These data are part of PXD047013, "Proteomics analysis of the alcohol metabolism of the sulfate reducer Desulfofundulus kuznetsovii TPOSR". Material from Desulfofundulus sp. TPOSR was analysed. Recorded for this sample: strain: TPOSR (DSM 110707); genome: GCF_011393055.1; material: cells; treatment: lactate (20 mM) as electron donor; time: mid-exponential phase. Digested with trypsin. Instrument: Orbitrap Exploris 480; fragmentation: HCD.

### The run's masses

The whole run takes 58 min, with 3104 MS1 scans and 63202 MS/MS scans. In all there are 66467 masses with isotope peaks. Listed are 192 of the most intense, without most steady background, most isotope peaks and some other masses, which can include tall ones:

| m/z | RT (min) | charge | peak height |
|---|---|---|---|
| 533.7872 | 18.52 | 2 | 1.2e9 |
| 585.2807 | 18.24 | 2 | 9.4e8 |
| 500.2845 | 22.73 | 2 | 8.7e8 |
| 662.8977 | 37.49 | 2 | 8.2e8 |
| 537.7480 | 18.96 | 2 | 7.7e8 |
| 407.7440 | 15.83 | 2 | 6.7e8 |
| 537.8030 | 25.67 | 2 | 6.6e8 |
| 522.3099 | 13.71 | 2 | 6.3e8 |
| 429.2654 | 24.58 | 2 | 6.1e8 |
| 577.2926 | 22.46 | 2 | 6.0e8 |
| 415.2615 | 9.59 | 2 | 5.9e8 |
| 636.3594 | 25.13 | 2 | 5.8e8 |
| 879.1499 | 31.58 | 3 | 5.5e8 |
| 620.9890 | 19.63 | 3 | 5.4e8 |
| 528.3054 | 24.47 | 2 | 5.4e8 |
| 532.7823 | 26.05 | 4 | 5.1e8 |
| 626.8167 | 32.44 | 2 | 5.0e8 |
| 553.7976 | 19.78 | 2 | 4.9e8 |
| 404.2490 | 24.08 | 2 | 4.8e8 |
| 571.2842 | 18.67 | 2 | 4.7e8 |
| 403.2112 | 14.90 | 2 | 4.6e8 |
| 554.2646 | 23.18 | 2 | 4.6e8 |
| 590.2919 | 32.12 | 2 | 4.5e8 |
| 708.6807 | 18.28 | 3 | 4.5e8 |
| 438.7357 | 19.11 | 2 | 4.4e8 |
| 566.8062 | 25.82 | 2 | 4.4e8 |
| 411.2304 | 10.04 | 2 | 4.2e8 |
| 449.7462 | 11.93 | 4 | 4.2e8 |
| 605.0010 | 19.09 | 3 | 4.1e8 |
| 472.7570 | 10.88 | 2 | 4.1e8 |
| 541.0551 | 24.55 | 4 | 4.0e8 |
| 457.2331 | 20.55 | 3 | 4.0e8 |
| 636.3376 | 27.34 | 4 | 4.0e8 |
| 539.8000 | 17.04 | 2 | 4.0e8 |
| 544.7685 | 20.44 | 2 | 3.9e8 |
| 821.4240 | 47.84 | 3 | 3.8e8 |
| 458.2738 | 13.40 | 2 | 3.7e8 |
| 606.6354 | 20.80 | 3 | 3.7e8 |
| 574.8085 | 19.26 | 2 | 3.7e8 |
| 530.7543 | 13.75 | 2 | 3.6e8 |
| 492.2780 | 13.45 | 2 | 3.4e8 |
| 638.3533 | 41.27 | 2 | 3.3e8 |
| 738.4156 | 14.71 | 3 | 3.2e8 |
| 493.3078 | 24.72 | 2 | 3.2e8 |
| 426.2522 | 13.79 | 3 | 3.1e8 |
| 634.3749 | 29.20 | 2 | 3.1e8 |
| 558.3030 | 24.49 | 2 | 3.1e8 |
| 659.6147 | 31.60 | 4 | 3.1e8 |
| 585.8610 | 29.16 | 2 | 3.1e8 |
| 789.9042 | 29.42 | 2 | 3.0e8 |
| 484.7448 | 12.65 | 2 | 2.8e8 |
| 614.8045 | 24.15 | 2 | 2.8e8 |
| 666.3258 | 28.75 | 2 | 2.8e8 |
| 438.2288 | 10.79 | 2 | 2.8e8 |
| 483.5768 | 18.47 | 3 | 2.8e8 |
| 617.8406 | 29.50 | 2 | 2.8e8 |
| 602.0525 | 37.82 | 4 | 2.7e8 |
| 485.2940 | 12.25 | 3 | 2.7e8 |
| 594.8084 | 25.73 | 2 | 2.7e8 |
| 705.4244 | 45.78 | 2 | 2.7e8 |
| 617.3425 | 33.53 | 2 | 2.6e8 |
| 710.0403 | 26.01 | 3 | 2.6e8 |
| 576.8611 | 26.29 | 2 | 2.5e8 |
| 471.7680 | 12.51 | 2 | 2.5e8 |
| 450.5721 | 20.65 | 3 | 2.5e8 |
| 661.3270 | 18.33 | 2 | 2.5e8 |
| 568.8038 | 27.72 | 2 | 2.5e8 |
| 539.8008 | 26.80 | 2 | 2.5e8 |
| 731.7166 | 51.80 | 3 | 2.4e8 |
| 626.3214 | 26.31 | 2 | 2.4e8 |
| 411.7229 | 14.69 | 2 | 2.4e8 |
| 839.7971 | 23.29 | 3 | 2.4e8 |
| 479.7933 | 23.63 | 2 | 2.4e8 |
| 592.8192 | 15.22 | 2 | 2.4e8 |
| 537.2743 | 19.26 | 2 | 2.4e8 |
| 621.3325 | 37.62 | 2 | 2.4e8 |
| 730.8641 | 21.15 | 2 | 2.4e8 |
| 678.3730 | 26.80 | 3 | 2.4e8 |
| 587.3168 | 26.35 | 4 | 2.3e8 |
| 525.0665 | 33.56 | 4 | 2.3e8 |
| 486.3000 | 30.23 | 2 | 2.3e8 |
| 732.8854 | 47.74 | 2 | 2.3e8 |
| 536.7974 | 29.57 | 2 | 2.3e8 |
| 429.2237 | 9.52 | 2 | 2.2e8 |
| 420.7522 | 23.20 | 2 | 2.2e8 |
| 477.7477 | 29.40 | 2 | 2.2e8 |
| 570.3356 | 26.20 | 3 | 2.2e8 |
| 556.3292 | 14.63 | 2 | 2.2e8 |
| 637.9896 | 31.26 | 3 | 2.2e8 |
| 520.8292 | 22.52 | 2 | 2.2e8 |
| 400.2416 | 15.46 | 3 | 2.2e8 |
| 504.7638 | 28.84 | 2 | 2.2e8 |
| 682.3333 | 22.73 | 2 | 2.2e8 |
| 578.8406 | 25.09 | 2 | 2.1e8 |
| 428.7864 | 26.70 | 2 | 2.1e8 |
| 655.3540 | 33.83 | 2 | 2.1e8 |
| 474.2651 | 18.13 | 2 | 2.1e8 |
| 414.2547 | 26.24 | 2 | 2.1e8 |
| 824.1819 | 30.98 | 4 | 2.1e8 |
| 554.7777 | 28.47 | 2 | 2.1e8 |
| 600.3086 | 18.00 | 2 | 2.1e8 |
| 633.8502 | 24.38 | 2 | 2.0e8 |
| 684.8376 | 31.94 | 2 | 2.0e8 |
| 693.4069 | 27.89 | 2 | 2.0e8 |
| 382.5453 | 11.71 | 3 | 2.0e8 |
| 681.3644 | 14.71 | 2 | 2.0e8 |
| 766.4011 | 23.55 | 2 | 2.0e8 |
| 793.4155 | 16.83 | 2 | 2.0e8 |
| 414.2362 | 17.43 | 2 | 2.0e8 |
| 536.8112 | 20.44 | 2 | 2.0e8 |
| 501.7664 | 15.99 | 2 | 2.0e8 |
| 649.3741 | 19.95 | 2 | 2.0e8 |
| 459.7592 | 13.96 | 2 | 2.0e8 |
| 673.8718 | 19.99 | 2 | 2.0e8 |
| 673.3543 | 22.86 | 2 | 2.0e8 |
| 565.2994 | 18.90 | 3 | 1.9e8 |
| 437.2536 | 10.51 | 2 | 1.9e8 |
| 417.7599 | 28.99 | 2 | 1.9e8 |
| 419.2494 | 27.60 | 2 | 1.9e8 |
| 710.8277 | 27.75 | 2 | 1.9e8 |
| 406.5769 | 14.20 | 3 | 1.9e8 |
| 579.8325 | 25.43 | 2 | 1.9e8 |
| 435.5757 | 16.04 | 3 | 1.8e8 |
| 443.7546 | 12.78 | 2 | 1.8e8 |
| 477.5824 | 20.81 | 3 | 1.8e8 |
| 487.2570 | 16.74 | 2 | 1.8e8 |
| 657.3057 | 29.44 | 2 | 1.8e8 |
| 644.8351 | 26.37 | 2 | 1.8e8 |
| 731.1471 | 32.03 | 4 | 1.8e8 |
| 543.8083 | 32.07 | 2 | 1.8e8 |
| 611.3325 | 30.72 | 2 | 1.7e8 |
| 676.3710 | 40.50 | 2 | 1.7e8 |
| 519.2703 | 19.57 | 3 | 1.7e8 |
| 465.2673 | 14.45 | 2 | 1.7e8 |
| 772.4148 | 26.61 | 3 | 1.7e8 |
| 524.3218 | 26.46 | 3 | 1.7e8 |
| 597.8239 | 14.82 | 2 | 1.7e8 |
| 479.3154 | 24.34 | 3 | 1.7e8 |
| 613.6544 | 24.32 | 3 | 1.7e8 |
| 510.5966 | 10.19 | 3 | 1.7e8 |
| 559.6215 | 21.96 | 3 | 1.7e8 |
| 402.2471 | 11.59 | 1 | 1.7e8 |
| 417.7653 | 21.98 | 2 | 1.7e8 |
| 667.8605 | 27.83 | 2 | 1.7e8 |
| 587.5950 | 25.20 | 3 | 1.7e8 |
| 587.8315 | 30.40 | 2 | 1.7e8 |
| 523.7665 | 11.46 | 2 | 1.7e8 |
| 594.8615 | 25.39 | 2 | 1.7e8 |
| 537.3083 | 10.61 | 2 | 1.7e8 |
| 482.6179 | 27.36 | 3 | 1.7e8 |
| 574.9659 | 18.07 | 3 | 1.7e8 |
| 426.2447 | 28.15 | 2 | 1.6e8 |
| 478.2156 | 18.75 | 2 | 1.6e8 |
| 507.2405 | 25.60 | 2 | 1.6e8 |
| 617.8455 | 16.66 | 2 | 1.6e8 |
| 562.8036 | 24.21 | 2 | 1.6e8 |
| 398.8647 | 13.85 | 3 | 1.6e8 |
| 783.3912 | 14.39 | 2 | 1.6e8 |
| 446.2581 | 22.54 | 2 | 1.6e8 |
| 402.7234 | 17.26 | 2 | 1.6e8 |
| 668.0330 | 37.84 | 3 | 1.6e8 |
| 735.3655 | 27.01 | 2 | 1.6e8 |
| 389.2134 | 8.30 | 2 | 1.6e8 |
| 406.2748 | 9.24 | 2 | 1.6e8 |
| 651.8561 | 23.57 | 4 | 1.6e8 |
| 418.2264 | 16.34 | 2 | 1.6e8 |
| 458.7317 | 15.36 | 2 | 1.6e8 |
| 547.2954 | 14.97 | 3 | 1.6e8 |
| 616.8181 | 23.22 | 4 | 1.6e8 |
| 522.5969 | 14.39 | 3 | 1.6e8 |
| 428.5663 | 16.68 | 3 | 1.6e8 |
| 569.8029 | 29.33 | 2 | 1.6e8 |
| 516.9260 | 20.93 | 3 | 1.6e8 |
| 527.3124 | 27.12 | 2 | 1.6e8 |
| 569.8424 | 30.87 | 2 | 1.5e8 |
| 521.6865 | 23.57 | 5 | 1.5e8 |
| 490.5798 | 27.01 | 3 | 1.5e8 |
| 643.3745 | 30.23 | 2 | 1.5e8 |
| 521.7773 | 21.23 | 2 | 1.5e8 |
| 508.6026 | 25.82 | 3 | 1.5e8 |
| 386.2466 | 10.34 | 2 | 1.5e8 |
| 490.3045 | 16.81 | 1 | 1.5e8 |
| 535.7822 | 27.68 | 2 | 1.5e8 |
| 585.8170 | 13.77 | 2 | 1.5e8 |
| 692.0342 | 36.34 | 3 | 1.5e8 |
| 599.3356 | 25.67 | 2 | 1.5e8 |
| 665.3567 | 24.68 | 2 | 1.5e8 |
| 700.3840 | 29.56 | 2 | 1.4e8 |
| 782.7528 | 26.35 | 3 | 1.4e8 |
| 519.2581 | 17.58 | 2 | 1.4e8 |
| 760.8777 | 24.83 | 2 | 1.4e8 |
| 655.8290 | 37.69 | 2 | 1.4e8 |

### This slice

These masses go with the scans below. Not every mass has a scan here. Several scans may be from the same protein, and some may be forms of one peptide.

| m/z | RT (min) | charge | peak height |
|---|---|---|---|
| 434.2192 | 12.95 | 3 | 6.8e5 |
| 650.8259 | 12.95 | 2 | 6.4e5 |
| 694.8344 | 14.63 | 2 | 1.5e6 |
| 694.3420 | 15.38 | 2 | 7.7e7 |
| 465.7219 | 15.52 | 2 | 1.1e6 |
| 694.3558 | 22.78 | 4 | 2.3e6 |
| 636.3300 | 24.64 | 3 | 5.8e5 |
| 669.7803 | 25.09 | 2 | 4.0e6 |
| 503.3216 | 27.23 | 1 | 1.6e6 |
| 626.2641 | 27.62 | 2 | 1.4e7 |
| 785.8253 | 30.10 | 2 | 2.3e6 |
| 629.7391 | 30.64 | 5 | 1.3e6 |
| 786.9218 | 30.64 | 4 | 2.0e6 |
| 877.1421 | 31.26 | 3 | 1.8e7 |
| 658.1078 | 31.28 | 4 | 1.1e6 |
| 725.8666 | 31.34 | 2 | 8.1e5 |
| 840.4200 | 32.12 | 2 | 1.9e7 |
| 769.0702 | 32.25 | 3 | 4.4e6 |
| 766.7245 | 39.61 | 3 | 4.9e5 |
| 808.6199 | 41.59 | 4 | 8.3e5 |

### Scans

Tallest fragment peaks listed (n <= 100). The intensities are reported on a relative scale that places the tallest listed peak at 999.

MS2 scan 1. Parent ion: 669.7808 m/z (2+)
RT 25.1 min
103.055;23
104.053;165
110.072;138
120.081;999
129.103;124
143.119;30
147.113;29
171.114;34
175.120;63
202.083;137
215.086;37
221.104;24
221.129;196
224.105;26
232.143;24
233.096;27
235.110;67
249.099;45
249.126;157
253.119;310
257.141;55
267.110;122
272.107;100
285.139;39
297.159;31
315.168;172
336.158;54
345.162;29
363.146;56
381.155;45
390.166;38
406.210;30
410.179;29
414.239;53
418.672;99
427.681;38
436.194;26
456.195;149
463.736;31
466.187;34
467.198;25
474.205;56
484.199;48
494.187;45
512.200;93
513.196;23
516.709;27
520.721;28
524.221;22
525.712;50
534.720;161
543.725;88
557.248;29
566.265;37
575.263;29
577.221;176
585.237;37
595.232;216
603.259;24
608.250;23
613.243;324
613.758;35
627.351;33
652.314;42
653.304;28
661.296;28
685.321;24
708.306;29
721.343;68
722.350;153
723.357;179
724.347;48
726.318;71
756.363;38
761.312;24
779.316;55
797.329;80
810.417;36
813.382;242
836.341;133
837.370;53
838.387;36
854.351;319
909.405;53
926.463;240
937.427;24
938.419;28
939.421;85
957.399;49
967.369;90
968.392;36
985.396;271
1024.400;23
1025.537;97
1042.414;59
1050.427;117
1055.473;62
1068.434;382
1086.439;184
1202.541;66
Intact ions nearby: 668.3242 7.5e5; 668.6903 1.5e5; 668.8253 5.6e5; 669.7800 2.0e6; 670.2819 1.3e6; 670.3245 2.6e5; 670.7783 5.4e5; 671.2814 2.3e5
Peak labels: y(2) +FS = 253.119, y(7) = 726.318, b(2) +EH = 267.110, b(4) +GG = 381.155, b(5) +M = 512.200, b(6) +T = 613.243, b(8) +PS = 797.329, b(9) +G = 854.351, b(9)++ = 427.681, b(10) +M = 985.396, b(11) +T = 1086.439, b(11)++ = 543.725, y(2)-H2O = 235.110, y(3)-H2O = 336.158, y(4)-H2O = 467.198, y(5)-H2O = 524.221, y(7)-H2O = 708.306, b(2)-H2O = 249.099, b(4)-H2O = 363.146, b(5)-H2O = 494.187, b(6)-H2O = 595.232, b(8)-H2O = 779.316, b(8)-H2O++ = 390.166, b(9)-H2O = 836.341, b(9)-H2O++ = 418.672, b(10)-H2O++ = 484.199, b(11)-H2O = 1068.434, b(11)-H2O++ = 534.720, b(12)-H2O++ = 608.250, a(10) = 957.399, int. MT-H2O = 215.086, int. TF-CO = 221.129, int. MT = 233.096, int. TF = 249.126, int. PSGMT = 474.205, M immonium = 104.053, H immonium = 110.072, F immonium = 120.081
Proposed sequence: EHGGMTPSGMTFS [99%]
Protein: CO-methylating acetyl-CoA synthase (SAMN02745219_00980, A0A1M6DN89, Desulfofundulus thermosubterraneus)

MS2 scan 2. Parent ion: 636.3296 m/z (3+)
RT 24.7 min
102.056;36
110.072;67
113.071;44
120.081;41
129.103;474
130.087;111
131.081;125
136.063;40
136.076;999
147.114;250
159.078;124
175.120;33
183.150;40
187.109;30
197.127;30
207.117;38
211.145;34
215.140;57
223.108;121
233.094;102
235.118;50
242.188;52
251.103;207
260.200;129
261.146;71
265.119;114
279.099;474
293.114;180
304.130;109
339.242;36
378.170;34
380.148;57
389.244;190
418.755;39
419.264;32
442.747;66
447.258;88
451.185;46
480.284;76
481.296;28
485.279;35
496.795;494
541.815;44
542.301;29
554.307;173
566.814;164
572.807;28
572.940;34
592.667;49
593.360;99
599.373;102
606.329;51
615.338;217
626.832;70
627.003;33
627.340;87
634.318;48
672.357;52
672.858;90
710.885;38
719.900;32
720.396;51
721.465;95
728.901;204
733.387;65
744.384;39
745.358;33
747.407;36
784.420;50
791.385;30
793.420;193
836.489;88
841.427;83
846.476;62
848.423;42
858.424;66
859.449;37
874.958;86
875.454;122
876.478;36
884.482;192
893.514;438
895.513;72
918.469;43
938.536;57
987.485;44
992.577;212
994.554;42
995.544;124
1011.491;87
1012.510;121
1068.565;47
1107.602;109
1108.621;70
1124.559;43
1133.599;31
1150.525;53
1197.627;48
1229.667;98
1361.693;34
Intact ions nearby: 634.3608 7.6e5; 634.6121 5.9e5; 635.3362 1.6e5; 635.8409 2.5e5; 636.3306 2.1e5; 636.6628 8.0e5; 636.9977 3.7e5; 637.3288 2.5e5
Peak labels: y(2) +LE = 261.146, y(3) +K = 389.244, y(5) +PI = 599.373, y(8) +PNQ = 938.536, y(9) +G = 995.544, y(10)++ +H = 566.814, y(11) +P = 1229.667, y(11)++ = 615.338, y(12)++ +N = 672.357, y(13)++ +I = 728.901, y(14)++ +E = 793.420, y(15)++ +Y = 874.958, y(16)++ +S = 918.469, b(2) +AS = 159.078, b(4) +YE = 451.185, y(11)-H2O++ = 606.329, y(13)-H2O++ = 719.900, y(13)-NH3++ = 720.396, y(14)-H2O++ = 784.420, b(3)-H2O = 304.130, a(2) = 131.081, int. PIK = 339.242, int. SYE = 380.148, E immonium = 102.056, H immonium = 110.072, Y immonium = 136.076, y(15)++ isotope = 875.454
Proposed sequence: ASYEINPHGPNQPIKLE [99%]
Protein: CO-methylating acetyl-CoA synthase (SAMN02745219_00980, A0A1M6DN89, Desulfofundulus thermosubterraneus)

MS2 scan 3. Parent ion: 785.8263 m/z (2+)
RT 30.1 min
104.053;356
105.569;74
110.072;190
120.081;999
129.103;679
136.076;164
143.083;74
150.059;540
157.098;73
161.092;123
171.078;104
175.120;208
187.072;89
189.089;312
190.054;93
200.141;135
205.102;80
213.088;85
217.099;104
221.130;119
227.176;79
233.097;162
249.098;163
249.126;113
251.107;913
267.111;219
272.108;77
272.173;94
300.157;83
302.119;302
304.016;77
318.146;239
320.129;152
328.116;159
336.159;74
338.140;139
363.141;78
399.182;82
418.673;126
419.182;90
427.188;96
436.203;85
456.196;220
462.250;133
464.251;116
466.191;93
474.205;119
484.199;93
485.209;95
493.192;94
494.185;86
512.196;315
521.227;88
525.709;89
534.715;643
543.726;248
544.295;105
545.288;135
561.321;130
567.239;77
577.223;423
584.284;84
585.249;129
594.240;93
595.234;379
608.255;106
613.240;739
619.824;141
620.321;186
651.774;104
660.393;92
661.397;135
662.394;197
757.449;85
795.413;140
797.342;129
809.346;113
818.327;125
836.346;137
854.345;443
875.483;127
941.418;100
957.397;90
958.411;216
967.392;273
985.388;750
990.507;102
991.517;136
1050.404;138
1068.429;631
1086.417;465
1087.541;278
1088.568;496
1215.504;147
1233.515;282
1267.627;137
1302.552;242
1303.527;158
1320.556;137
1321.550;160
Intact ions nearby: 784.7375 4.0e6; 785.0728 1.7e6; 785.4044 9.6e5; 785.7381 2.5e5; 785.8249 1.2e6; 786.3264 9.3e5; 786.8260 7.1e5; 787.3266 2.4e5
Relative to scan 1, this peptide measures about 232.09 Da heavier. Recurring here: scan 1's b(2), b(5), b(6), b(9), b(10), b(11) and b(11)++. Moved by the same mass: that scan's y(2) to 485.209 (y(4) here), y(7) to 958.411 (y(9) here).
Peak labels: y(1) +M = 150.059, y(2) +T = 251.107, y(3) +S = 338.140, y(4) +F = 485.209, y(9) = 958.411, b(2) +EH = 267.111, b(5) +GGM = 512.196, b(6) +T = 613.240, b(9) +PSG = 854.345, b(10) +M = 985.388, b(10)++ = 493.192, b(11) +T = 1086.417, b(11)++ = 543.726, b(12) +F = 1233.515, b(13) +S = 1320.556, y(2)-H2O = 233.097, y(3)-H2O = 320.129, b(2)-H2O = 249.098, b(4)-H2O = 363.141, b(5)-H2O = 494.185, b(6)-H2O = 595.234, b(9)-H2O = 836.346, b(9)-H2O++ = 418.673, b(10)-H2O = 967.392, b(10)-H2O++ = 484.199, b(11)-H2O = 1068.429, b(11)-H2O++ = 534.715, b(12)-H2O = 1215.504, b(12)-H2O++ = 608.255, b(13)-H2O++ = 651.774, a(6) = 585.249, a(10) = 957.397, int. ST-CO = 161.092, int. ST-H2O = 171.078, int. ST = 189.089, int. TF-CO = 221.130, int. TF = 249.126, int. TFS-H2O = 318.146, int. TFS = 336.159, int. PSGMT = 474.205, M immonium = 104.053, H immonium = 110.072, F immonium = 120.081, b(13) isotope = 1321.550
Proposed sequence: EHGGMTPSGMTFSTM [99%]
Protein: CO-methylating acetyl-CoA synthase (SAMN02745219_00980, A0A1M6DN89, Desulfofundulus thermosubterraneus)

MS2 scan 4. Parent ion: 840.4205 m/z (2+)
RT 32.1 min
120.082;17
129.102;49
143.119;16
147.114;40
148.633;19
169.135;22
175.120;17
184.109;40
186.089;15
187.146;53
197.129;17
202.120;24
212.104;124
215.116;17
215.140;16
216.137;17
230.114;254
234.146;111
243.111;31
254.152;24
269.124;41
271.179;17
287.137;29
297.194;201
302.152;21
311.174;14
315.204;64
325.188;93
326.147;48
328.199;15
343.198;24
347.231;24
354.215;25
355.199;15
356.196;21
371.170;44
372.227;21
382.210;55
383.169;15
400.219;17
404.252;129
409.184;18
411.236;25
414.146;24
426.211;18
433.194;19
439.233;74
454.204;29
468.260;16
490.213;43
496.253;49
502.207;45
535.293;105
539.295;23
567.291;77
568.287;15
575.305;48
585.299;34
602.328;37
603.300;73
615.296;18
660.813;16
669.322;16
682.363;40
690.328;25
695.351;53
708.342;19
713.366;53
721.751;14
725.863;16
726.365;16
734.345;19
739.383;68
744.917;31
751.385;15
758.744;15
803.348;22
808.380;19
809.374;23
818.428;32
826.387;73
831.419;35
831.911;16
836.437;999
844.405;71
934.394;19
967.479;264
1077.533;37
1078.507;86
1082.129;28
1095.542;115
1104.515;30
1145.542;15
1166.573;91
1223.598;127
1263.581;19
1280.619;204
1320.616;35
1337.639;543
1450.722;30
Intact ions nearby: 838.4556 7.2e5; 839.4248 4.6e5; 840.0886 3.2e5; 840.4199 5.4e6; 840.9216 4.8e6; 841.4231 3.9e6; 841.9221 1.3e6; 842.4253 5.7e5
Peak labels: y(1) +K = 147.114, y(2) +S = 234.146, y(3) +I = 347.231, y(4) +G = 404.252, y(5) +M = 535.293, y(6) +F = 682.363, y(7) +G = 739.383, y(8) +P = 836.437, y(9) +M = 967.479, y(10) +Q = 1095.542, y(11) +A = 1166.573, y(12) +G = 1223.598, y(13) +G = 1280.619, y(14) +G = 1337.639, y(14)++ = 669.322, y(15) +I = 1450.722, y(15)++ = 725.863, b(3) +AGT = 230.114, b(4) +I = 343.198, b(5) +G = 400.219, b(8) +GGA = 585.299, b(9) +Q = 713.366, b(10) +M = 844.405, b(13) +PGF = 1145.542, y(1)-H2O = 129.102, y(2)-H2O = 216.137, y(8)-H2O = 818.428, y(10)-H2O = 1077.533, y(10)-NH3 = 1078.507, y(12)-H2O++ = 603.300, y(13)-NH3 = 1263.581, y(14)-NH3 = 1320.616, y(14)-NH3++ = 660.813, b(3)-H2O = 212.104, b(4)-H2O = 325.188, b(5)-H2O = 382.210, b(6)-H2O = 439.233, b(7)-H2O = 496.253, b(8)-H2O = 567.291, b(9)-H2O = 695.351, b(10)-H2O = 826.387, a(3) = 202.120, a(4) = 315.204, a(5) = 372.227, parent-H2O++ = 831.419, parent-NH3++ = 831.911, int. GGA = 186.089, int. TI-CO = 187.146, int. TI-H2O = 197.129, int. TI = 215.140, int. GGGA = 243.111, int. PGF = 302.152, int. MPGF = 433.194, int. PGFMG = 490.213, F immonium = 120.082, y(15)++ isotope = 726.365
Proposed sequence: AGTIGGGAQMPGFMGISK [99%]
Protein: CO-methylating acetyl-CoA synthase (SAMN02745219_00980, A0A1M6DN89, Desulfofundulus thermosubterraneus)

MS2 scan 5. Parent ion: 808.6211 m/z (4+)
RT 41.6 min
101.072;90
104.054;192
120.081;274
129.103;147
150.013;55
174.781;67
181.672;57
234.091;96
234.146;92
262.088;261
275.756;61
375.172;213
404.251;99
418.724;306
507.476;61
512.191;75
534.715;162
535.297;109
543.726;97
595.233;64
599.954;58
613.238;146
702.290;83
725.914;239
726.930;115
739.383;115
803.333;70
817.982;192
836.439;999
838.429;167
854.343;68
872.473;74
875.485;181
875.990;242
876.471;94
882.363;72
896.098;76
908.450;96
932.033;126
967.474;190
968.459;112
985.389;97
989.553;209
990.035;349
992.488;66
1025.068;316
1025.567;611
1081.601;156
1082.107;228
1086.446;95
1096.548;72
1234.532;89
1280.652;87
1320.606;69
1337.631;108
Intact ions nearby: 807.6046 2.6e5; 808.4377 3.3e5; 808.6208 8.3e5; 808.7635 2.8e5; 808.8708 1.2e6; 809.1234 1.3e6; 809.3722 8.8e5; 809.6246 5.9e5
Relative to scan 4, this peptide measures about 1551.63 Da heavier. Recurring here: scan 4's y(2), y(4), y(5), y(7), y(8), y(9) and y(14).
Peak labels: y(2) +SK = 234.146, y(4) +GI = 404.251, y(5) +M = 535.297, y(7) +GF = 739.383, y(8) +P = 836.439, y(8)++ = 418.724, y(9) +M = 967.474, y(14) = 1337.631, b(5) = 512.191, b(6) +T = 613.238, b(9) +PSG = 854.343, b(10) +M = 985.389, b(11) +T = 1086.446, b(11)++ = 543.726, y(1)-H2O = 129.103, y(14)-NH3 = 1320.606, b(6)-H2O = 595.233, b(11)-H2O++ = 534.715, b(14)-H2O++ = 702.290, b(16)-H2O++ = 803.333, b(18)-H2O++ = 882.363, Q immonium = 101.072, M immonium = 104.054, F immonium = 120.081
Proposed sequence: EHGGMTPSGMTFSTMAGTIGGGAQMPGFMGISK [90%]
Protein: CO-methylating acetyl-CoA synthase (SAMN02745219_00980, A0A1M6DN89, Desulfofundulus thermosubterraneus)

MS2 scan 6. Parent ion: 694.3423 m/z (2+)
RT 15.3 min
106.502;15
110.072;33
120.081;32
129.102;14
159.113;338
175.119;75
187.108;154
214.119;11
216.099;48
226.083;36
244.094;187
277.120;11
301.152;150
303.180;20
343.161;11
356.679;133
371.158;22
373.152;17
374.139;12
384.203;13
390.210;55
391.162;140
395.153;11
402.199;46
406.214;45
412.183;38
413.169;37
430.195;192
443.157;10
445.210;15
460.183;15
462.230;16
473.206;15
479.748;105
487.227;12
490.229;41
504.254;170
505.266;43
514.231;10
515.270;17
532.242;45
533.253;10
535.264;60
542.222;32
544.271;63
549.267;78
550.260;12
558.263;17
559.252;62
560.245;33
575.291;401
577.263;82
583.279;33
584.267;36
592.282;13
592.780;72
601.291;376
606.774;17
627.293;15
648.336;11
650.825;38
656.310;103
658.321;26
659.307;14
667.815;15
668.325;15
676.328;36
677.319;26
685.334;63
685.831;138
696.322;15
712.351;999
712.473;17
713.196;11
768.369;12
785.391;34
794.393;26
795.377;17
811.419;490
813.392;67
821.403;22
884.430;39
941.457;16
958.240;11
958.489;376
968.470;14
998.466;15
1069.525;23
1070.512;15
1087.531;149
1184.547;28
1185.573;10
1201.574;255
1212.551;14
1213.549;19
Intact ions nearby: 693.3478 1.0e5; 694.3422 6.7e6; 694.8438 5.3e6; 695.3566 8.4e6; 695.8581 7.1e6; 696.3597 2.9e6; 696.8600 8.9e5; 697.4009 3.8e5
Peak labels: y(1) +R = 175.119, y(2) +Q = 303.180, y(3) +S = 390.210, y(4) +N = 504.254, y(5) +A = 575.291, y(6) +H = 712.351, y(6)++ = 356.679, y(7) +V = 811.419, y(7)++ = 406.214, y(8) +F = 958.489, y(8)++ = 479.748, y(9) +E = 1087.531, y(9)++ = 544.271, y(10) +N = 1201.574, y(10)++ = 601.291, y(11)++ +V = 650.825, b(2) +SV = 187.108, b(3) +N = 301.152, b(4) +E = 430.195, b(5) +F = 577.263, b(6) +V = 676.328, b(7) +H = 813.392, b(8) +A = 884.430, b(9) +N = 998.466, y(4)-NH3 = 487.227, y(5)-NH3 = 558.263, y(7)-NH3 = 794.393, y(8)-NH3 = 941.457, y(9)-H2O = 1069.525, y(9)-NH3 = 1070.512, y(9)-H2O++ = 535.264, y(10)-NH3 = 1184.547, y(10)-H2O++ = 592.282, y(10)-NH3++ = 592.780, b(4)-H2O = 412.183, b(4)-NH3 = 413.169, b(5)-H2O = 559.252, b(6)-H2O = 658.321, b(6)-NH3 = 659.307, b(7)-H2O = 795.377, a(2) = 159.113, a(4) = 402.199, a(5) = 549.267, a(6) = 648.336, parent-H2O++ = 685.334, parent-NH3++ = 685.831, int. VN = 214.119, int. SQ = 216.099, int. NE-H2O = 226.083, int. NE = 244.094, int. EF = 277.120, int. VNE = 343.161, int. NEF-H2O = 373.152, int. FVH = 384.203, int. NEF = 391.162, int. VNEF = 490.229, H immonium = 110.072, F immonium = 120.081
Proposed sequence: SVNEFVHANSQR [99%]
Protein: CO-methylating acetyl-CoA synthase (SAMN02745219_00980, A0A1M6DN89, Desulfofundulus thermosubterraneus)

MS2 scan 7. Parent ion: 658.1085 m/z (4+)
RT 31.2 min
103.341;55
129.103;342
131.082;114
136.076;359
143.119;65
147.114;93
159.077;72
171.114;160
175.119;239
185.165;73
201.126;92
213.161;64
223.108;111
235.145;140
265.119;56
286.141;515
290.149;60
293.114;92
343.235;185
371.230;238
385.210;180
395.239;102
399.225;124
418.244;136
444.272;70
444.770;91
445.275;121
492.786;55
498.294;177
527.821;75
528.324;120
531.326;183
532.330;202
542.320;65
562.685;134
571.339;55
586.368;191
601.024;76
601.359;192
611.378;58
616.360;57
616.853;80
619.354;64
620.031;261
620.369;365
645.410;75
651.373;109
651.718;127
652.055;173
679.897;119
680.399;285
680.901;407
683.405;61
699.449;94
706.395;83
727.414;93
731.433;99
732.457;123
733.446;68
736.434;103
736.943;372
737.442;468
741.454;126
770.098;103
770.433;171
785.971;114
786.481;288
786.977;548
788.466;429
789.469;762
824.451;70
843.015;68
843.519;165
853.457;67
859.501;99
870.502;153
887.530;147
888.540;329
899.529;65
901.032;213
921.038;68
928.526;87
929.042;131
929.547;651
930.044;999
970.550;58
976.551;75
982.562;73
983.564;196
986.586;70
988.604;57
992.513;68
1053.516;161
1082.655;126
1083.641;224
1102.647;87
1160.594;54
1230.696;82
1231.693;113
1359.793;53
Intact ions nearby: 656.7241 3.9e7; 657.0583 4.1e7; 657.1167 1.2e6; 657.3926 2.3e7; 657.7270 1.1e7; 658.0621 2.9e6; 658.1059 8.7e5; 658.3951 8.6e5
Peak labels: y(1) +K = 147.114, y(3) +PV = 343.235, y(7) = 741.454, y(7)++ = 371.230, y(8) +E = 870.502, y(16)++ = 859.501, y(18)++ +PH = 976.551, y(18)+++ = 651.373, y(21)+++ +EIN = 770.098, y(22)+++ +Y = 824.451, y(23)+++ +S = 853.457, b(2) +AS = 159.077, y(1)-H2O = 129.103, a(2) = 131.082, Y immonium = 136.076, y(21)+++ isotope = 770.433
Proposed sequence: ASYEINPHGPNQPIKLEGLIDPVK [90%]
Protein: CO-methylating acetyl-CoA synthase (SAMN02745219_00980, A0A1M6DN89, Desulfofundulus thermosubterraneus)

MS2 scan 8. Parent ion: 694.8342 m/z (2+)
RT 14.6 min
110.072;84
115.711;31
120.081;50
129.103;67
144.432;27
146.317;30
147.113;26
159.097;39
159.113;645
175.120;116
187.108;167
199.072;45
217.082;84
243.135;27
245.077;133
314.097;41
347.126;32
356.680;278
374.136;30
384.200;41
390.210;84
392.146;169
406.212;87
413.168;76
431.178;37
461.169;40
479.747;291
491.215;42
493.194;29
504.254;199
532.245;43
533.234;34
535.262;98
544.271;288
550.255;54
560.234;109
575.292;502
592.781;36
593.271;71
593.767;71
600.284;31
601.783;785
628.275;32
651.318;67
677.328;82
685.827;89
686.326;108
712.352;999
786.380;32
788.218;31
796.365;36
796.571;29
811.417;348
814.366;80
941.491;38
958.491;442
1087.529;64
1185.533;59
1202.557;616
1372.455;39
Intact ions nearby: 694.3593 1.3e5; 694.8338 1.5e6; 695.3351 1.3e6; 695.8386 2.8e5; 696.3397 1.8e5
Compared with scan 6, this peptide measures about 0.98 Da heavier. Recurring here: that scan's y(6), y(6)++, y(7), y(7)++, y(8), y(8)++, y(9) and y(9)++. Moved by the same mass, divided by the ion's charge: that scan's b(4) to 431.178, b(7) to 814.366, y(10) to 1202.557, y(10)++ to 601.783, y(11)++ to 651.318.
Peak labels: y(1) +R = 175.120, y(3) +SQ = 390.210, y(4) +N = 504.254, y(5) +A = 575.292, y(6) +H = 712.352, y(6)++ = 356.680, y(7) +V = 811.417, y(7)++ = 406.212, y(8) +F = 958.491, y(8)++ = 479.747, y(9) +E = 1087.529, y(9)++ = 544.271, y(10) +N(+0.98) = 1202.557, y(10)++ = 601.783, y(11)++ +V = 651.318, b(2) +SV = 187.108, b(4) +N(+0.98)E = 431.178, b(7) +FVH = 814.366, y(9)-H2O++ = 535.262, y(10)-NH3 = 1185.533, y(10)-H2O++ = 592.781, y(10)-NH3++ = 593.271, b(4)-H2O = 413.168, b(5)-H2O = 560.234, b(7)-H2O = 796.365, a(2) = 159.113, a(7) = 786.380, parent-H2O++ = 685.827, parent-NH3++ = 686.326, int. N(+0.98)E-CO = 217.082, int. N(+0.98)E = 245.077, int. N(+0.98)EF-H2O = 374.136, int. N(+0.98)EF = 392.146, int. VN(+0.98)EF = 491.215, H immonium = 110.072, F immonium = 120.081
Proposed sequence: SVN(+0.98)EFVHANSQR [99%]
Protein: CO-methylating acetyl-CoA synthase (SAMN02745219_00980, A0A1M6DN89, Desulfofundulus thermosubterraneus)

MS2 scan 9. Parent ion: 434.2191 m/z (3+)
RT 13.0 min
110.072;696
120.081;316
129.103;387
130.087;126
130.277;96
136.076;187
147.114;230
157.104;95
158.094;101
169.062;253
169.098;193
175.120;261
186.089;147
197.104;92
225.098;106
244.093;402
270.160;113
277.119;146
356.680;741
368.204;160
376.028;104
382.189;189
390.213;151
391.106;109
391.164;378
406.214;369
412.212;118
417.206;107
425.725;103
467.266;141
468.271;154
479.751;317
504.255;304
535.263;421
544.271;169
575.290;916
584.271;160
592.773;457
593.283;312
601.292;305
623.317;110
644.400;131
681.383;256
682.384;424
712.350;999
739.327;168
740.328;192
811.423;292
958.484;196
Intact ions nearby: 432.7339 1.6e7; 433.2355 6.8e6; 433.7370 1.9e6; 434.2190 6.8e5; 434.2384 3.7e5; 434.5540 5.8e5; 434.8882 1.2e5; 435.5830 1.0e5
Against scan 6, this peptide measures about 87.03 Da lighter. Shared peaks include scan 6's y(6), y(6)++, y(7), y(7)++, y(8), y(8)++, y(9)++ and y(10)++.
Peak labels: y(1) +R = 175.120, y(3) +SQ = 390.213, y(4) +N = 504.255, y(5) +A = 575.290, y(6) +H = 712.350, y(6)++ = 356.680, y(7) +V = 811.423, y(7)++ = 406.214, y(8) +F = 958.484, y(8)++ = 479.751, y(9)++ +E = 544.271, y(10)++ +N = 601.292, y(1)-NH3 = 158.094, y(9)-H2O++ = 535.263, y(10)-NH3++ = 592.773, int. AN = 186.089, int. NE = 244.093, int. EF = 277.119, int. NEF = 391.164, H immonium = 110.072, F immonium = 120.081
Proposed sequence: VNEFVHANSQR [99%]
Protein: CO-methylating acetyl-CoA synthase (SAMN02745219_00980, A0A1M6DN89, Desulfofundulus thermosubterraneus)

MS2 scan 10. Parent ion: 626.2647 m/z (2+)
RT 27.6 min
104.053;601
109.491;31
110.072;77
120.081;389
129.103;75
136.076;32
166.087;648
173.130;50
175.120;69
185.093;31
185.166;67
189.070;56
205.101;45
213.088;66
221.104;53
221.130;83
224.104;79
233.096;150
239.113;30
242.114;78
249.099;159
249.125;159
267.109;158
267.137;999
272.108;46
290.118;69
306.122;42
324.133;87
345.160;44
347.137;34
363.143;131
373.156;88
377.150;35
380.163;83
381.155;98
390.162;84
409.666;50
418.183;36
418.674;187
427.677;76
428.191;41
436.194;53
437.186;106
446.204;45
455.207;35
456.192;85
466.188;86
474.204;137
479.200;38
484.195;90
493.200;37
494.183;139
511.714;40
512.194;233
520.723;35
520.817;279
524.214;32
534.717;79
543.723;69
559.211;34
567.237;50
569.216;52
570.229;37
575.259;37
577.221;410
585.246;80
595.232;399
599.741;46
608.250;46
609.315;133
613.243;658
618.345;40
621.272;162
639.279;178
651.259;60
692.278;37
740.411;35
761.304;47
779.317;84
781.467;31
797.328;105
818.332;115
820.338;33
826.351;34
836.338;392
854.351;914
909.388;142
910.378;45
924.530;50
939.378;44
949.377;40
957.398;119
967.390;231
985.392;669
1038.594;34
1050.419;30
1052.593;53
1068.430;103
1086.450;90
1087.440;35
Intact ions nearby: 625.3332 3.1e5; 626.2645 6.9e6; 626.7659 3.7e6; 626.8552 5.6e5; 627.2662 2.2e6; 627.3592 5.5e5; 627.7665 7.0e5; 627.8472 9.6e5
Compared with scan 1, this peptide measures about 87.03 Da lighter. Shared peaks include that scan's b(4), b(5), b(6), b(8), b(9), b(9)++, b(10) and b(11)++. Shifted by that mass: that scan's y(2) to 166.087 (y(1) here), y(7) to 639.279 (y(6) here).
Peak labels: y(1) +F = 166.087, y(2) +T = 267.137, y(6) = 639.279, b(2) +EH = 267.109, b(3) +G = 324.133, b(4) +G = 381.155, b(5) +M = 512.194, b(6) +T = 613.243, b(8) +PS = 797.328, b(9) +G = 854.351, b(9)++ = 427.677, b(10) +M = 985.392, b(10)++ = 493.200, b(11)++ +T = 543.723, y(2)-H2O = 249.125, y(3)-H2O = 380.163, y(4)-H2O = 437.186, y(6)-H2O = 621.272, y(9)-H2O = 910.378, b(2)-H2O = 249.099, b(3)-H2O = 306.122, b(4)-H2O = 363.143, b(5)-H2O = 494.183, b(6)-H2O = 595.232, b(8)-H2O = 779.317, b(8)-H2O++ = 390.162, b(9)-H2O = 836.338, b(9)-H2O++ = 418.674, b(10)-H2O = 967.390, b(10)-H2O++ = 484.195, b(11)-H2O = 1068.430, b(11)-H2O++ = 534.717, a(2) = 239.113, a(6) = 585.246, a(9) = 826.351, a(10) = 957.398, int. PS = 185.093, int. GM = 189.070, int. MT-CO = 205.101, int. PSG-H2O = 224.104, int. MT = 233.096, int. PSG = 242.114, int. GMT-H2O = 272.108, int. GMT = 290.118, int. GGMT = 347.137, int. PSGM = 373.156, int. SGMT = 377.150, int. PSGMT = 474.204, M immonium = 104.053, H immonium = 110.072, F immonium = 120.081
Proposed sequence: EHGGMTPSGMTF [99%]
Protein: CO-methylating acetyl-CoA synthase (SAMN02745219_00980, A0A1M6DN89, Desulfofundulus thermosubterraneus)

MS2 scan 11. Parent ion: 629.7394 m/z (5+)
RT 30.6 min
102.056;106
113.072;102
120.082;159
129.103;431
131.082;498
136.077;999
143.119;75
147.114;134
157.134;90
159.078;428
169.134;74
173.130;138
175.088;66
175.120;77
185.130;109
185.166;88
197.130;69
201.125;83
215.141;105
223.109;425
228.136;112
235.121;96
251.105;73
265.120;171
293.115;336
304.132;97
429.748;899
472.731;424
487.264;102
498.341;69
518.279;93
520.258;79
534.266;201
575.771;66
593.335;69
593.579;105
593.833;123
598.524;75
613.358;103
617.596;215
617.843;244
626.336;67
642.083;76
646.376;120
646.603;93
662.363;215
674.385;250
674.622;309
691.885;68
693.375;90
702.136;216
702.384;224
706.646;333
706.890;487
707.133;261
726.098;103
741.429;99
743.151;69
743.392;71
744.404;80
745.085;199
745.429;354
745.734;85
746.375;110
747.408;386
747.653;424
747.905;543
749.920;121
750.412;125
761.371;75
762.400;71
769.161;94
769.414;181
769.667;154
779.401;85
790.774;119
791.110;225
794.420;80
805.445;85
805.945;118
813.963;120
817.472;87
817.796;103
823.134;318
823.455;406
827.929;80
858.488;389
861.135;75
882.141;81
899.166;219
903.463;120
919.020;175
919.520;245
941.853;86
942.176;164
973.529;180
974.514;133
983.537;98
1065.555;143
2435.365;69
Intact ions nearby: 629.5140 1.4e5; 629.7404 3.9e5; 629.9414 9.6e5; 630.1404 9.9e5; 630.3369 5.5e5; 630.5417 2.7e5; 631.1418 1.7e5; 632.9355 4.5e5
Compared with scan 7, the neutral mass is about 515.26 Da heavier. The peaks in common include that scan's b(2) and y(1). Shifted by that mass, divided by the ion's charge: scan 7's y(3) to 858.488 (y(7) here), y(18)+++ to 823.134 (y(22)+++ here), y(21)+++ to 941.853 (y(25)+++ here).
Peak labels: y(1) +K = 147.114, y(4) +GQW(+15.99) = 534.266, y(5) +K = 662.363, y(7) +PV = 858.488, y(7)++ = 429.748, y(8) +D = 973.529, y(8)++ = 487.264, y(12)++ = 693.375, y(13)++ +L = 749.920, y(14)++ +K = 813.963, y(16)++ +PI = 919.020, y(20)+++ = 745.085, y(21)+++ +H = 790.774, y(22)+++ +P = 823.134, y(23)+++ +N = 861.135, y(25)+++ +EI = 941.853, b(2) +AS = 159.078, y(1)-H2O = 129.103, y(6)-NH3 = 744.404, y(14)-NH3++ = 805.445, b(3)-H2O = 304.132, a(2) = 131.082, parent-NH3^5 = 626.336, E immonium = 102.056, Y immonium = 136.077, y(21)+++ isotope = 791.110, y(14)-NH3++ isotope = 805.945, y(16)++ isotope = 919.520
Proposed sequence: ASYEINPHGPNQPIKLEGLIDPVKGQW(+15.99)K [85%] or something unlisted [15%]
Protein: CO-methylating acetyl-CoA synthase (SAMN02745219_00980, A0A1M6DN89, Desulfofundulus thermosubterraneus)

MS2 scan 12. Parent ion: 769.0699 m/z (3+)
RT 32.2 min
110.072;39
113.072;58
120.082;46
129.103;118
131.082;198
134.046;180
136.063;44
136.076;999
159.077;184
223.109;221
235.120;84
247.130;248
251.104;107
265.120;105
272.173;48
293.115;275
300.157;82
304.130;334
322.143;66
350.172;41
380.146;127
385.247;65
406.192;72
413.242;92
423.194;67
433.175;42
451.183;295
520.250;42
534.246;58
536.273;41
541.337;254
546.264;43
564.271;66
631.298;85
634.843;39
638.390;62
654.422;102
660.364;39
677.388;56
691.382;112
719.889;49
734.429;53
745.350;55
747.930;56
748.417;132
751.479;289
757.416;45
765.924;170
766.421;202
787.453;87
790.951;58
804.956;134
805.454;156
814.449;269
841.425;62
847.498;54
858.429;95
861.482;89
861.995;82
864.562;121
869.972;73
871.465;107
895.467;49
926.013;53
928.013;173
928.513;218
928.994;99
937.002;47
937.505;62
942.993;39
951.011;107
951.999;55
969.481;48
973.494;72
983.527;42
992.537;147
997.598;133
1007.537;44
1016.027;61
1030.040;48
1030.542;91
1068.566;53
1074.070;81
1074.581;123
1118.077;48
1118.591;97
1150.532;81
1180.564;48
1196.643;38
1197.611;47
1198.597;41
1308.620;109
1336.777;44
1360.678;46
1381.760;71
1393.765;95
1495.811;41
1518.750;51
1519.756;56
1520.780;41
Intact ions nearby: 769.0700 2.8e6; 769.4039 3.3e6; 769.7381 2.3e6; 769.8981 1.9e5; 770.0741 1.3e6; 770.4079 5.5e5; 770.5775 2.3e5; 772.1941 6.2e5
Compared with scan 2, the neutral mass is about 398.22 Da heavier. The peaks in common include that scan's b(2) and b(4). Shifted by that mass, divided by the ion's charge: scan 2's y(3) to 787.453 (y(7) here), y(5) to 997.598 (y(9) here), y(9) to 1393.765 (y(13) here), y(10)++ to 765.924 (y(14)++ here), y(11)++ to 814.449 (y(15)++ here).
Peak labels: y(1) +D = 134.046, y(2) +I = 247.130, y(7) = 787.453, y(9) +PI = 997.598, y(13) = 1393.765, y(14)++ +H = 765.924, y(15)++ +P = 814.449, y(16)++ +N = 871.465, y(17)++ +I = 928.013, y(18)++ +E = 992.537, y(19)++ +Y = 1074.070, b(2) +AS = 159.077, b(3) +Y = 322.143, b(4) +E = 451.183, b(5) +I = 564.271, b(12) = 1308.620, b(14) +PI = 1518.750, b(18)++ = 973.494, b(19)++ +L = 1030.040, y(12)-NH3++ = 660.364, y(14)-NH3++ = 757.416, y(18)-H2O++ = 983.527, b(3)-H2O = 304.130, b(4)-H2O = 433.175, b(5)-H2O = 546.264, a(2) = 131.082, a(4) = 423.194, a(5) = 536.273, int. SY-CO = 223.109, int. PH = 235.120, int. SY = 251.104, int. YE-CO = 265.120, int. YE = 293.115, int. LEG = 300.157, int. SYE = 380.146, int. LEGL = 413.242, int. PHGPNQ = 631.298, int. PIKLEG = 638.390, H immonium = 110.072, Y immonium = 136.076, y(14)++ isotope = 766.421, y(17)++ isotope = 928.513, b(19)++ isotope = 1030.542, y(19)++ isotope = 1074.581, b(14) isotope = 1519.756
Proposed sequence: ASYEINPHGPNQPIKLEGLID [99%]
Protein: CO-methylating acetyl-CoA synthase (SAMN02745219_00980, A0A1M6DN89, Desulfofundulus thermosubterraneus)

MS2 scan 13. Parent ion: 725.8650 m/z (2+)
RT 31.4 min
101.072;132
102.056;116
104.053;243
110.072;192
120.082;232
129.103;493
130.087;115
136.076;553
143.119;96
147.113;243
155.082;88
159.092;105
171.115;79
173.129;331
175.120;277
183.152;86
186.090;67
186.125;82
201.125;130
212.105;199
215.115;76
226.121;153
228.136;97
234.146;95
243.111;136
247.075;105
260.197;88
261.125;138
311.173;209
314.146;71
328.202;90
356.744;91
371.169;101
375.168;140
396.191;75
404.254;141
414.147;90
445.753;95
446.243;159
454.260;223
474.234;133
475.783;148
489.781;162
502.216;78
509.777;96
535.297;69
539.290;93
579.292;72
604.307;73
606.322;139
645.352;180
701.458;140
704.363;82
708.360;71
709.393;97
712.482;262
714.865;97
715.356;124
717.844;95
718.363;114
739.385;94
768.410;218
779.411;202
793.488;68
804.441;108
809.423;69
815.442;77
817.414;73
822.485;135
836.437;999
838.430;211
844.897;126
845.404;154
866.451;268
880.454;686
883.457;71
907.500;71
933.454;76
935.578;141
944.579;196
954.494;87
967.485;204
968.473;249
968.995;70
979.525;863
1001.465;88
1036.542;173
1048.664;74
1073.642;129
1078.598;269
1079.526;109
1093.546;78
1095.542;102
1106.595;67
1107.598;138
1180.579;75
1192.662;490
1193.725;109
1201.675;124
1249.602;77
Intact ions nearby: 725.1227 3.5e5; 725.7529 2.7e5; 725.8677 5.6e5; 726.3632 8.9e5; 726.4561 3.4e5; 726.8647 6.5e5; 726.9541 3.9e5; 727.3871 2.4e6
Compared with scan 4, this peptide measures about 229.11 Da lighter. Shared peaks include scan 4's y(1), y(2), y(4), y(5), y(7), y(8), y(9) and y(10). Shifted by that mass: scan 4's b(5) to 171.115 (b(2) here).
Peak labels: y(1) +K = 147.113, y(2) +S = 234.146, y(4) +GI = 404.254, y(5) +M = 535.297, y(7) +GF = 739.385, y(8) +P = 836.437, y(9) +M = 967.485, y(10) +Q = 1095.542, b(2) +IG = 171.115, b(3) +G = 228.136, y(1)-H2O = 129.103, y(1)-NH3 = 130.087, a(2) = 143.119, Q immonium = 101.072, M immonium = 104.053, F immonium = 120.082
Proposed sequence: IGGGAQMPGFMGISK [99%]
Protein: CO-methylating acetyl-CoA synthase (SAMN02745219_00980, A0A1M6DN89, Desulfofundulus thermosubterraneus)

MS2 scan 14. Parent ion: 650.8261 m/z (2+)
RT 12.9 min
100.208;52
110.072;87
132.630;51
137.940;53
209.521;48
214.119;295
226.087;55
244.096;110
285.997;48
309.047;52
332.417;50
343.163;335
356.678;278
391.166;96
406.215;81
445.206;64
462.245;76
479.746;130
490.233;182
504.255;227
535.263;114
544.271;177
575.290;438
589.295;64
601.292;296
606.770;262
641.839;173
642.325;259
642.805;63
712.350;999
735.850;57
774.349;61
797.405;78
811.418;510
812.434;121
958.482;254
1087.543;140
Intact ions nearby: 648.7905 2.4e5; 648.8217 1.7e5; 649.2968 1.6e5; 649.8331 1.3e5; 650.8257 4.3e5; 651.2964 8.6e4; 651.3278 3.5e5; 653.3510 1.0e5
Same neutral mass as scan 9, at another charge and at about the same time. The peaks in common include scan 9's y(6), y(6)++, y(7), y(7)++, y(8), y(8)++, y(9)++ and y(10)++.
Peak labels: y(4) = 504.255, y(5) +A = 575.290, y(6) +H = 712.350, y(6)++ = 356.678, y(7) +V = 811.418, y(7)++ = 406.215, y(8) +F = 958.482, y(8)++ = 479.746, y(9) +E = 1087.543, y(9)++ = 544.271, y(10)++ +N = 601.292, b(2) +VN = 214.119, b(3) +E = 343.163, b(4) +F = 490.233, b(5) +V = 589.295, b(7) +HA = 797.405, y(9)-H2O++ = 535.263, int. NE = 244.096, int. NEF = 391.166, H immonium = 110.072
Proposed sequence: VNEFVHANSQR [99%]
Protein: CO-methylating acetyl-CoA synthase (SAMN02745219_00980, A0A1M6DN89, Desulfofundulus thermosubterraneus)

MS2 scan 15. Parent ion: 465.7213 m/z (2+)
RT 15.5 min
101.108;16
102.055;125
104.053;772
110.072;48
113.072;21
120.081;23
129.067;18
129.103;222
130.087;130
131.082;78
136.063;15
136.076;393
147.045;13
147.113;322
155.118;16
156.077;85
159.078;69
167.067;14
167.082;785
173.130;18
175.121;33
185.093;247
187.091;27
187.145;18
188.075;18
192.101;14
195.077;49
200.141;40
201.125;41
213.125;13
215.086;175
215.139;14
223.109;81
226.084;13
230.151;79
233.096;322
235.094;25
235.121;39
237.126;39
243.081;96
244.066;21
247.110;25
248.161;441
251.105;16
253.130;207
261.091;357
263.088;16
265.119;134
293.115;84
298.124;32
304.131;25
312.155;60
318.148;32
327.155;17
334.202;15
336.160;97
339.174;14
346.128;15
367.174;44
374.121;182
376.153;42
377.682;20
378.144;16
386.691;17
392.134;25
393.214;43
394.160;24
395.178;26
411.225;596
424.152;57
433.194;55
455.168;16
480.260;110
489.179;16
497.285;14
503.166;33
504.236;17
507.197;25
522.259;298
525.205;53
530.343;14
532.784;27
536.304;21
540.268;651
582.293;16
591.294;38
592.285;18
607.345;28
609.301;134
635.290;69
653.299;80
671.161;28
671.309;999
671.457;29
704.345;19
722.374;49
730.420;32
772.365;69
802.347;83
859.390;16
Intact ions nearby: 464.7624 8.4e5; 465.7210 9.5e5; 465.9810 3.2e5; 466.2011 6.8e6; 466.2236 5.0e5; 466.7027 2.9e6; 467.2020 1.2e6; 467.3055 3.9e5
Compared with scan 2, this peptide measures about 976.54 Da lighter. Shared peaks include scan 2's b(2). Moved by the same mass, divided by the ion's charge: scan 2's y(11) to 253.130 (y(2) here), y(15)++ to 386.691 (y(6)++ here).
Peak labels: y(1) +H = 156.077, y(2) +P = 253.130, y(3) +N = 367.174, y(4) +I = 480.260, y(5) +E = 609.301, y(6) +Y = 772.365, y(6)++ = 386.691, y(7) +S = 859.390, b(2) +AS = 159.078, y(2)-H2O = 235.121, y(5)-H2O = 591.294, y(6)-H2O++ = 377.682, b(3)-H2O = 304.131, a(2) = 131.082, E immonium = 102.055, H immonium = 110.072, Y immonium = 136.076
Proposed sequence: ASYEINPH [90%]
Protein: CO-methylating acetyl-CoA synthase (SAMN02745219_00980, A0A1M6DN89, Desulfofundulus thermosubterraneus)

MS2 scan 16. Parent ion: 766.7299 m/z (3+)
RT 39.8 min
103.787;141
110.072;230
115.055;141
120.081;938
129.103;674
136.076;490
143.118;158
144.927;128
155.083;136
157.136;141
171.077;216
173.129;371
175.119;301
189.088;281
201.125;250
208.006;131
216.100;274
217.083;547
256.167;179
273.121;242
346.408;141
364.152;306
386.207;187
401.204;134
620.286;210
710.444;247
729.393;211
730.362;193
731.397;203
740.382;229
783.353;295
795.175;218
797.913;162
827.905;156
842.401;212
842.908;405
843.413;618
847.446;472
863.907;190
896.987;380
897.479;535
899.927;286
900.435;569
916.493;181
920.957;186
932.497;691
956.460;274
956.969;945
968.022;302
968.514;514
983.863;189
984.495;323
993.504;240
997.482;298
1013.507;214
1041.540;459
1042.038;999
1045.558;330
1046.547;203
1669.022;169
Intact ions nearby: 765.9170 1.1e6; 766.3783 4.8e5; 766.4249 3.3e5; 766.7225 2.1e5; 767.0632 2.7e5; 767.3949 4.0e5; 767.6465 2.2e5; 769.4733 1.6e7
Peak labels: y(5) = 620.286, y(6) +Y = 783.353, y(8) +TI = 997.482, y(12)++ = 740.382, y(13)++ +D = 797.913, y(14)++ +V = 847.446, y(15)++ +V = 896.987, y(16)++ +A = 932.497, y(17)++ +A = 968.022, y(18)++ +F = 1041.540, b(2) +SE = 217.083, b(3) +F = 364.152, y(1)-H2O = 129.103, y(3)-H2O = 386.207, y(12)-H2O++ = 731.397, a(2) = 189.088, F immonium = 120.081, Y immonium = 136.076, y(18)++ isotope = 1042.038
Proposed sequence: SEFAAVVDRVQVTIYTDEQK [99%]
Protein: CO-methylating acetyl-CoA synthase (SAMN02745219_00980, A0A1M6DN89, Desulfofundulus thermosubterraneus)

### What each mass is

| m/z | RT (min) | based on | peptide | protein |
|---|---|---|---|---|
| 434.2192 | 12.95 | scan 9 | VNEFVHANSQR | CO-methylating acetyl-CoA synthase (A0A1M6DN89) |
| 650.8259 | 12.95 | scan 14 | VNEFVHANSQR | CO-methylating acetyl-CoA synthase (A0A1M6DN89) |
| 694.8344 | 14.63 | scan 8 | SVN(+0.98)EFVHANSQR | CO-methylating acetyl-CoA synthase (A0A1M6DN89) |
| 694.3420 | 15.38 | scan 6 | SVNEFVHANSQR | CO-methylating acetyl-CoA synthase (A0A1M6DN89) |
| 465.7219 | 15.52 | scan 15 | ASYEINPH | CO-methylating acetyl-CoA synthase (A0A1M6DN89) |
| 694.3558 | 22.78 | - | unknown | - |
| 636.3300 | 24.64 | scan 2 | ASYEINPHGPNQPIKLE | CO-methylating acetyl-CoA synthase (A0A1M6DN89) |
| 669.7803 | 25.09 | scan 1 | EHGGMTPSGMTFS | CO-methylating acetyl-CoA synthase (A0A1M6DN89) |
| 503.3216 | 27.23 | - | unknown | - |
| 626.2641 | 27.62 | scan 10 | EHGGMTPSGMTF | CO-methylating acetyl-CoA synthase (A0A1M6DN89) |
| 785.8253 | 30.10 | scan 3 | EHGGMTPSGMTFSTM | CO-methylating acetyl-CoA synthase (A0A1M6DN89) |
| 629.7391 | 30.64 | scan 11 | ASYEINPHGPNQPIKLEGLIDPVKGQW(+15.99)K | CO-methylating acetyl-CoA synthase (A0A1M6DN89) |
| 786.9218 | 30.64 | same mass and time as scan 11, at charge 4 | ASYEINPHGPNQPIKLEGLIDPVKGQW(+15.99)K | CO-methylating acetyl-CoA synthase (A0A1M6DN89) |
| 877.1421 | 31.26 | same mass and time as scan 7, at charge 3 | ASYEINPHGPNQPIKLEGLIDPVK | CO-methylating acetyl-CoA synthase (A0A1M6DN89) |
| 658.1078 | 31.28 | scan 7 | ASYEINPHGPNQPIKLEGLIDPVK | CO-methylating acetyl-CoA synthase (A0A1M6DN89) |
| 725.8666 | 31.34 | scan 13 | IGGGAQMPGFMGISK | CO-methylating acetyl-CoA synthase (A0A1M6DN89) |
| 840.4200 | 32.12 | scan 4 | AGTIGGGAQMPGFMGISK | CO-methylating acetyl-CoA synthase (A0A1M6DN89) |
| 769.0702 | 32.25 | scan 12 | ASYEINPHGPNQPIKLEGLID | CO-methylating acetyl-CoA synthase (A0A1M6DN89) |
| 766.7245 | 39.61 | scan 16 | SEFAAVVDRVQVTIYTDEQK | CO-methylating acetyl-CoA synthase (A0A1M6DN89) |
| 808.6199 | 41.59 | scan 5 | EHGGMTPSGMTFSTMAGTIGGGAQMPGFMGISK | CO-methylating acetyl-CoA synthase (A0A1M6DN89) |

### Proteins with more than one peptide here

- Scans 1, 2, 3, 4, 5, 6, 7, 8, 9, 10, 11, 12, 13, 14, 15 and 16: 14 peptides of CO-methylating acetyl-CoA synthase (SAMN02745219_00980, A0A1M6DN89, Desulfofundulus thermosubterraneus). These scans cover residues 457-476, 541-580 and 620-652 of its 732 residues.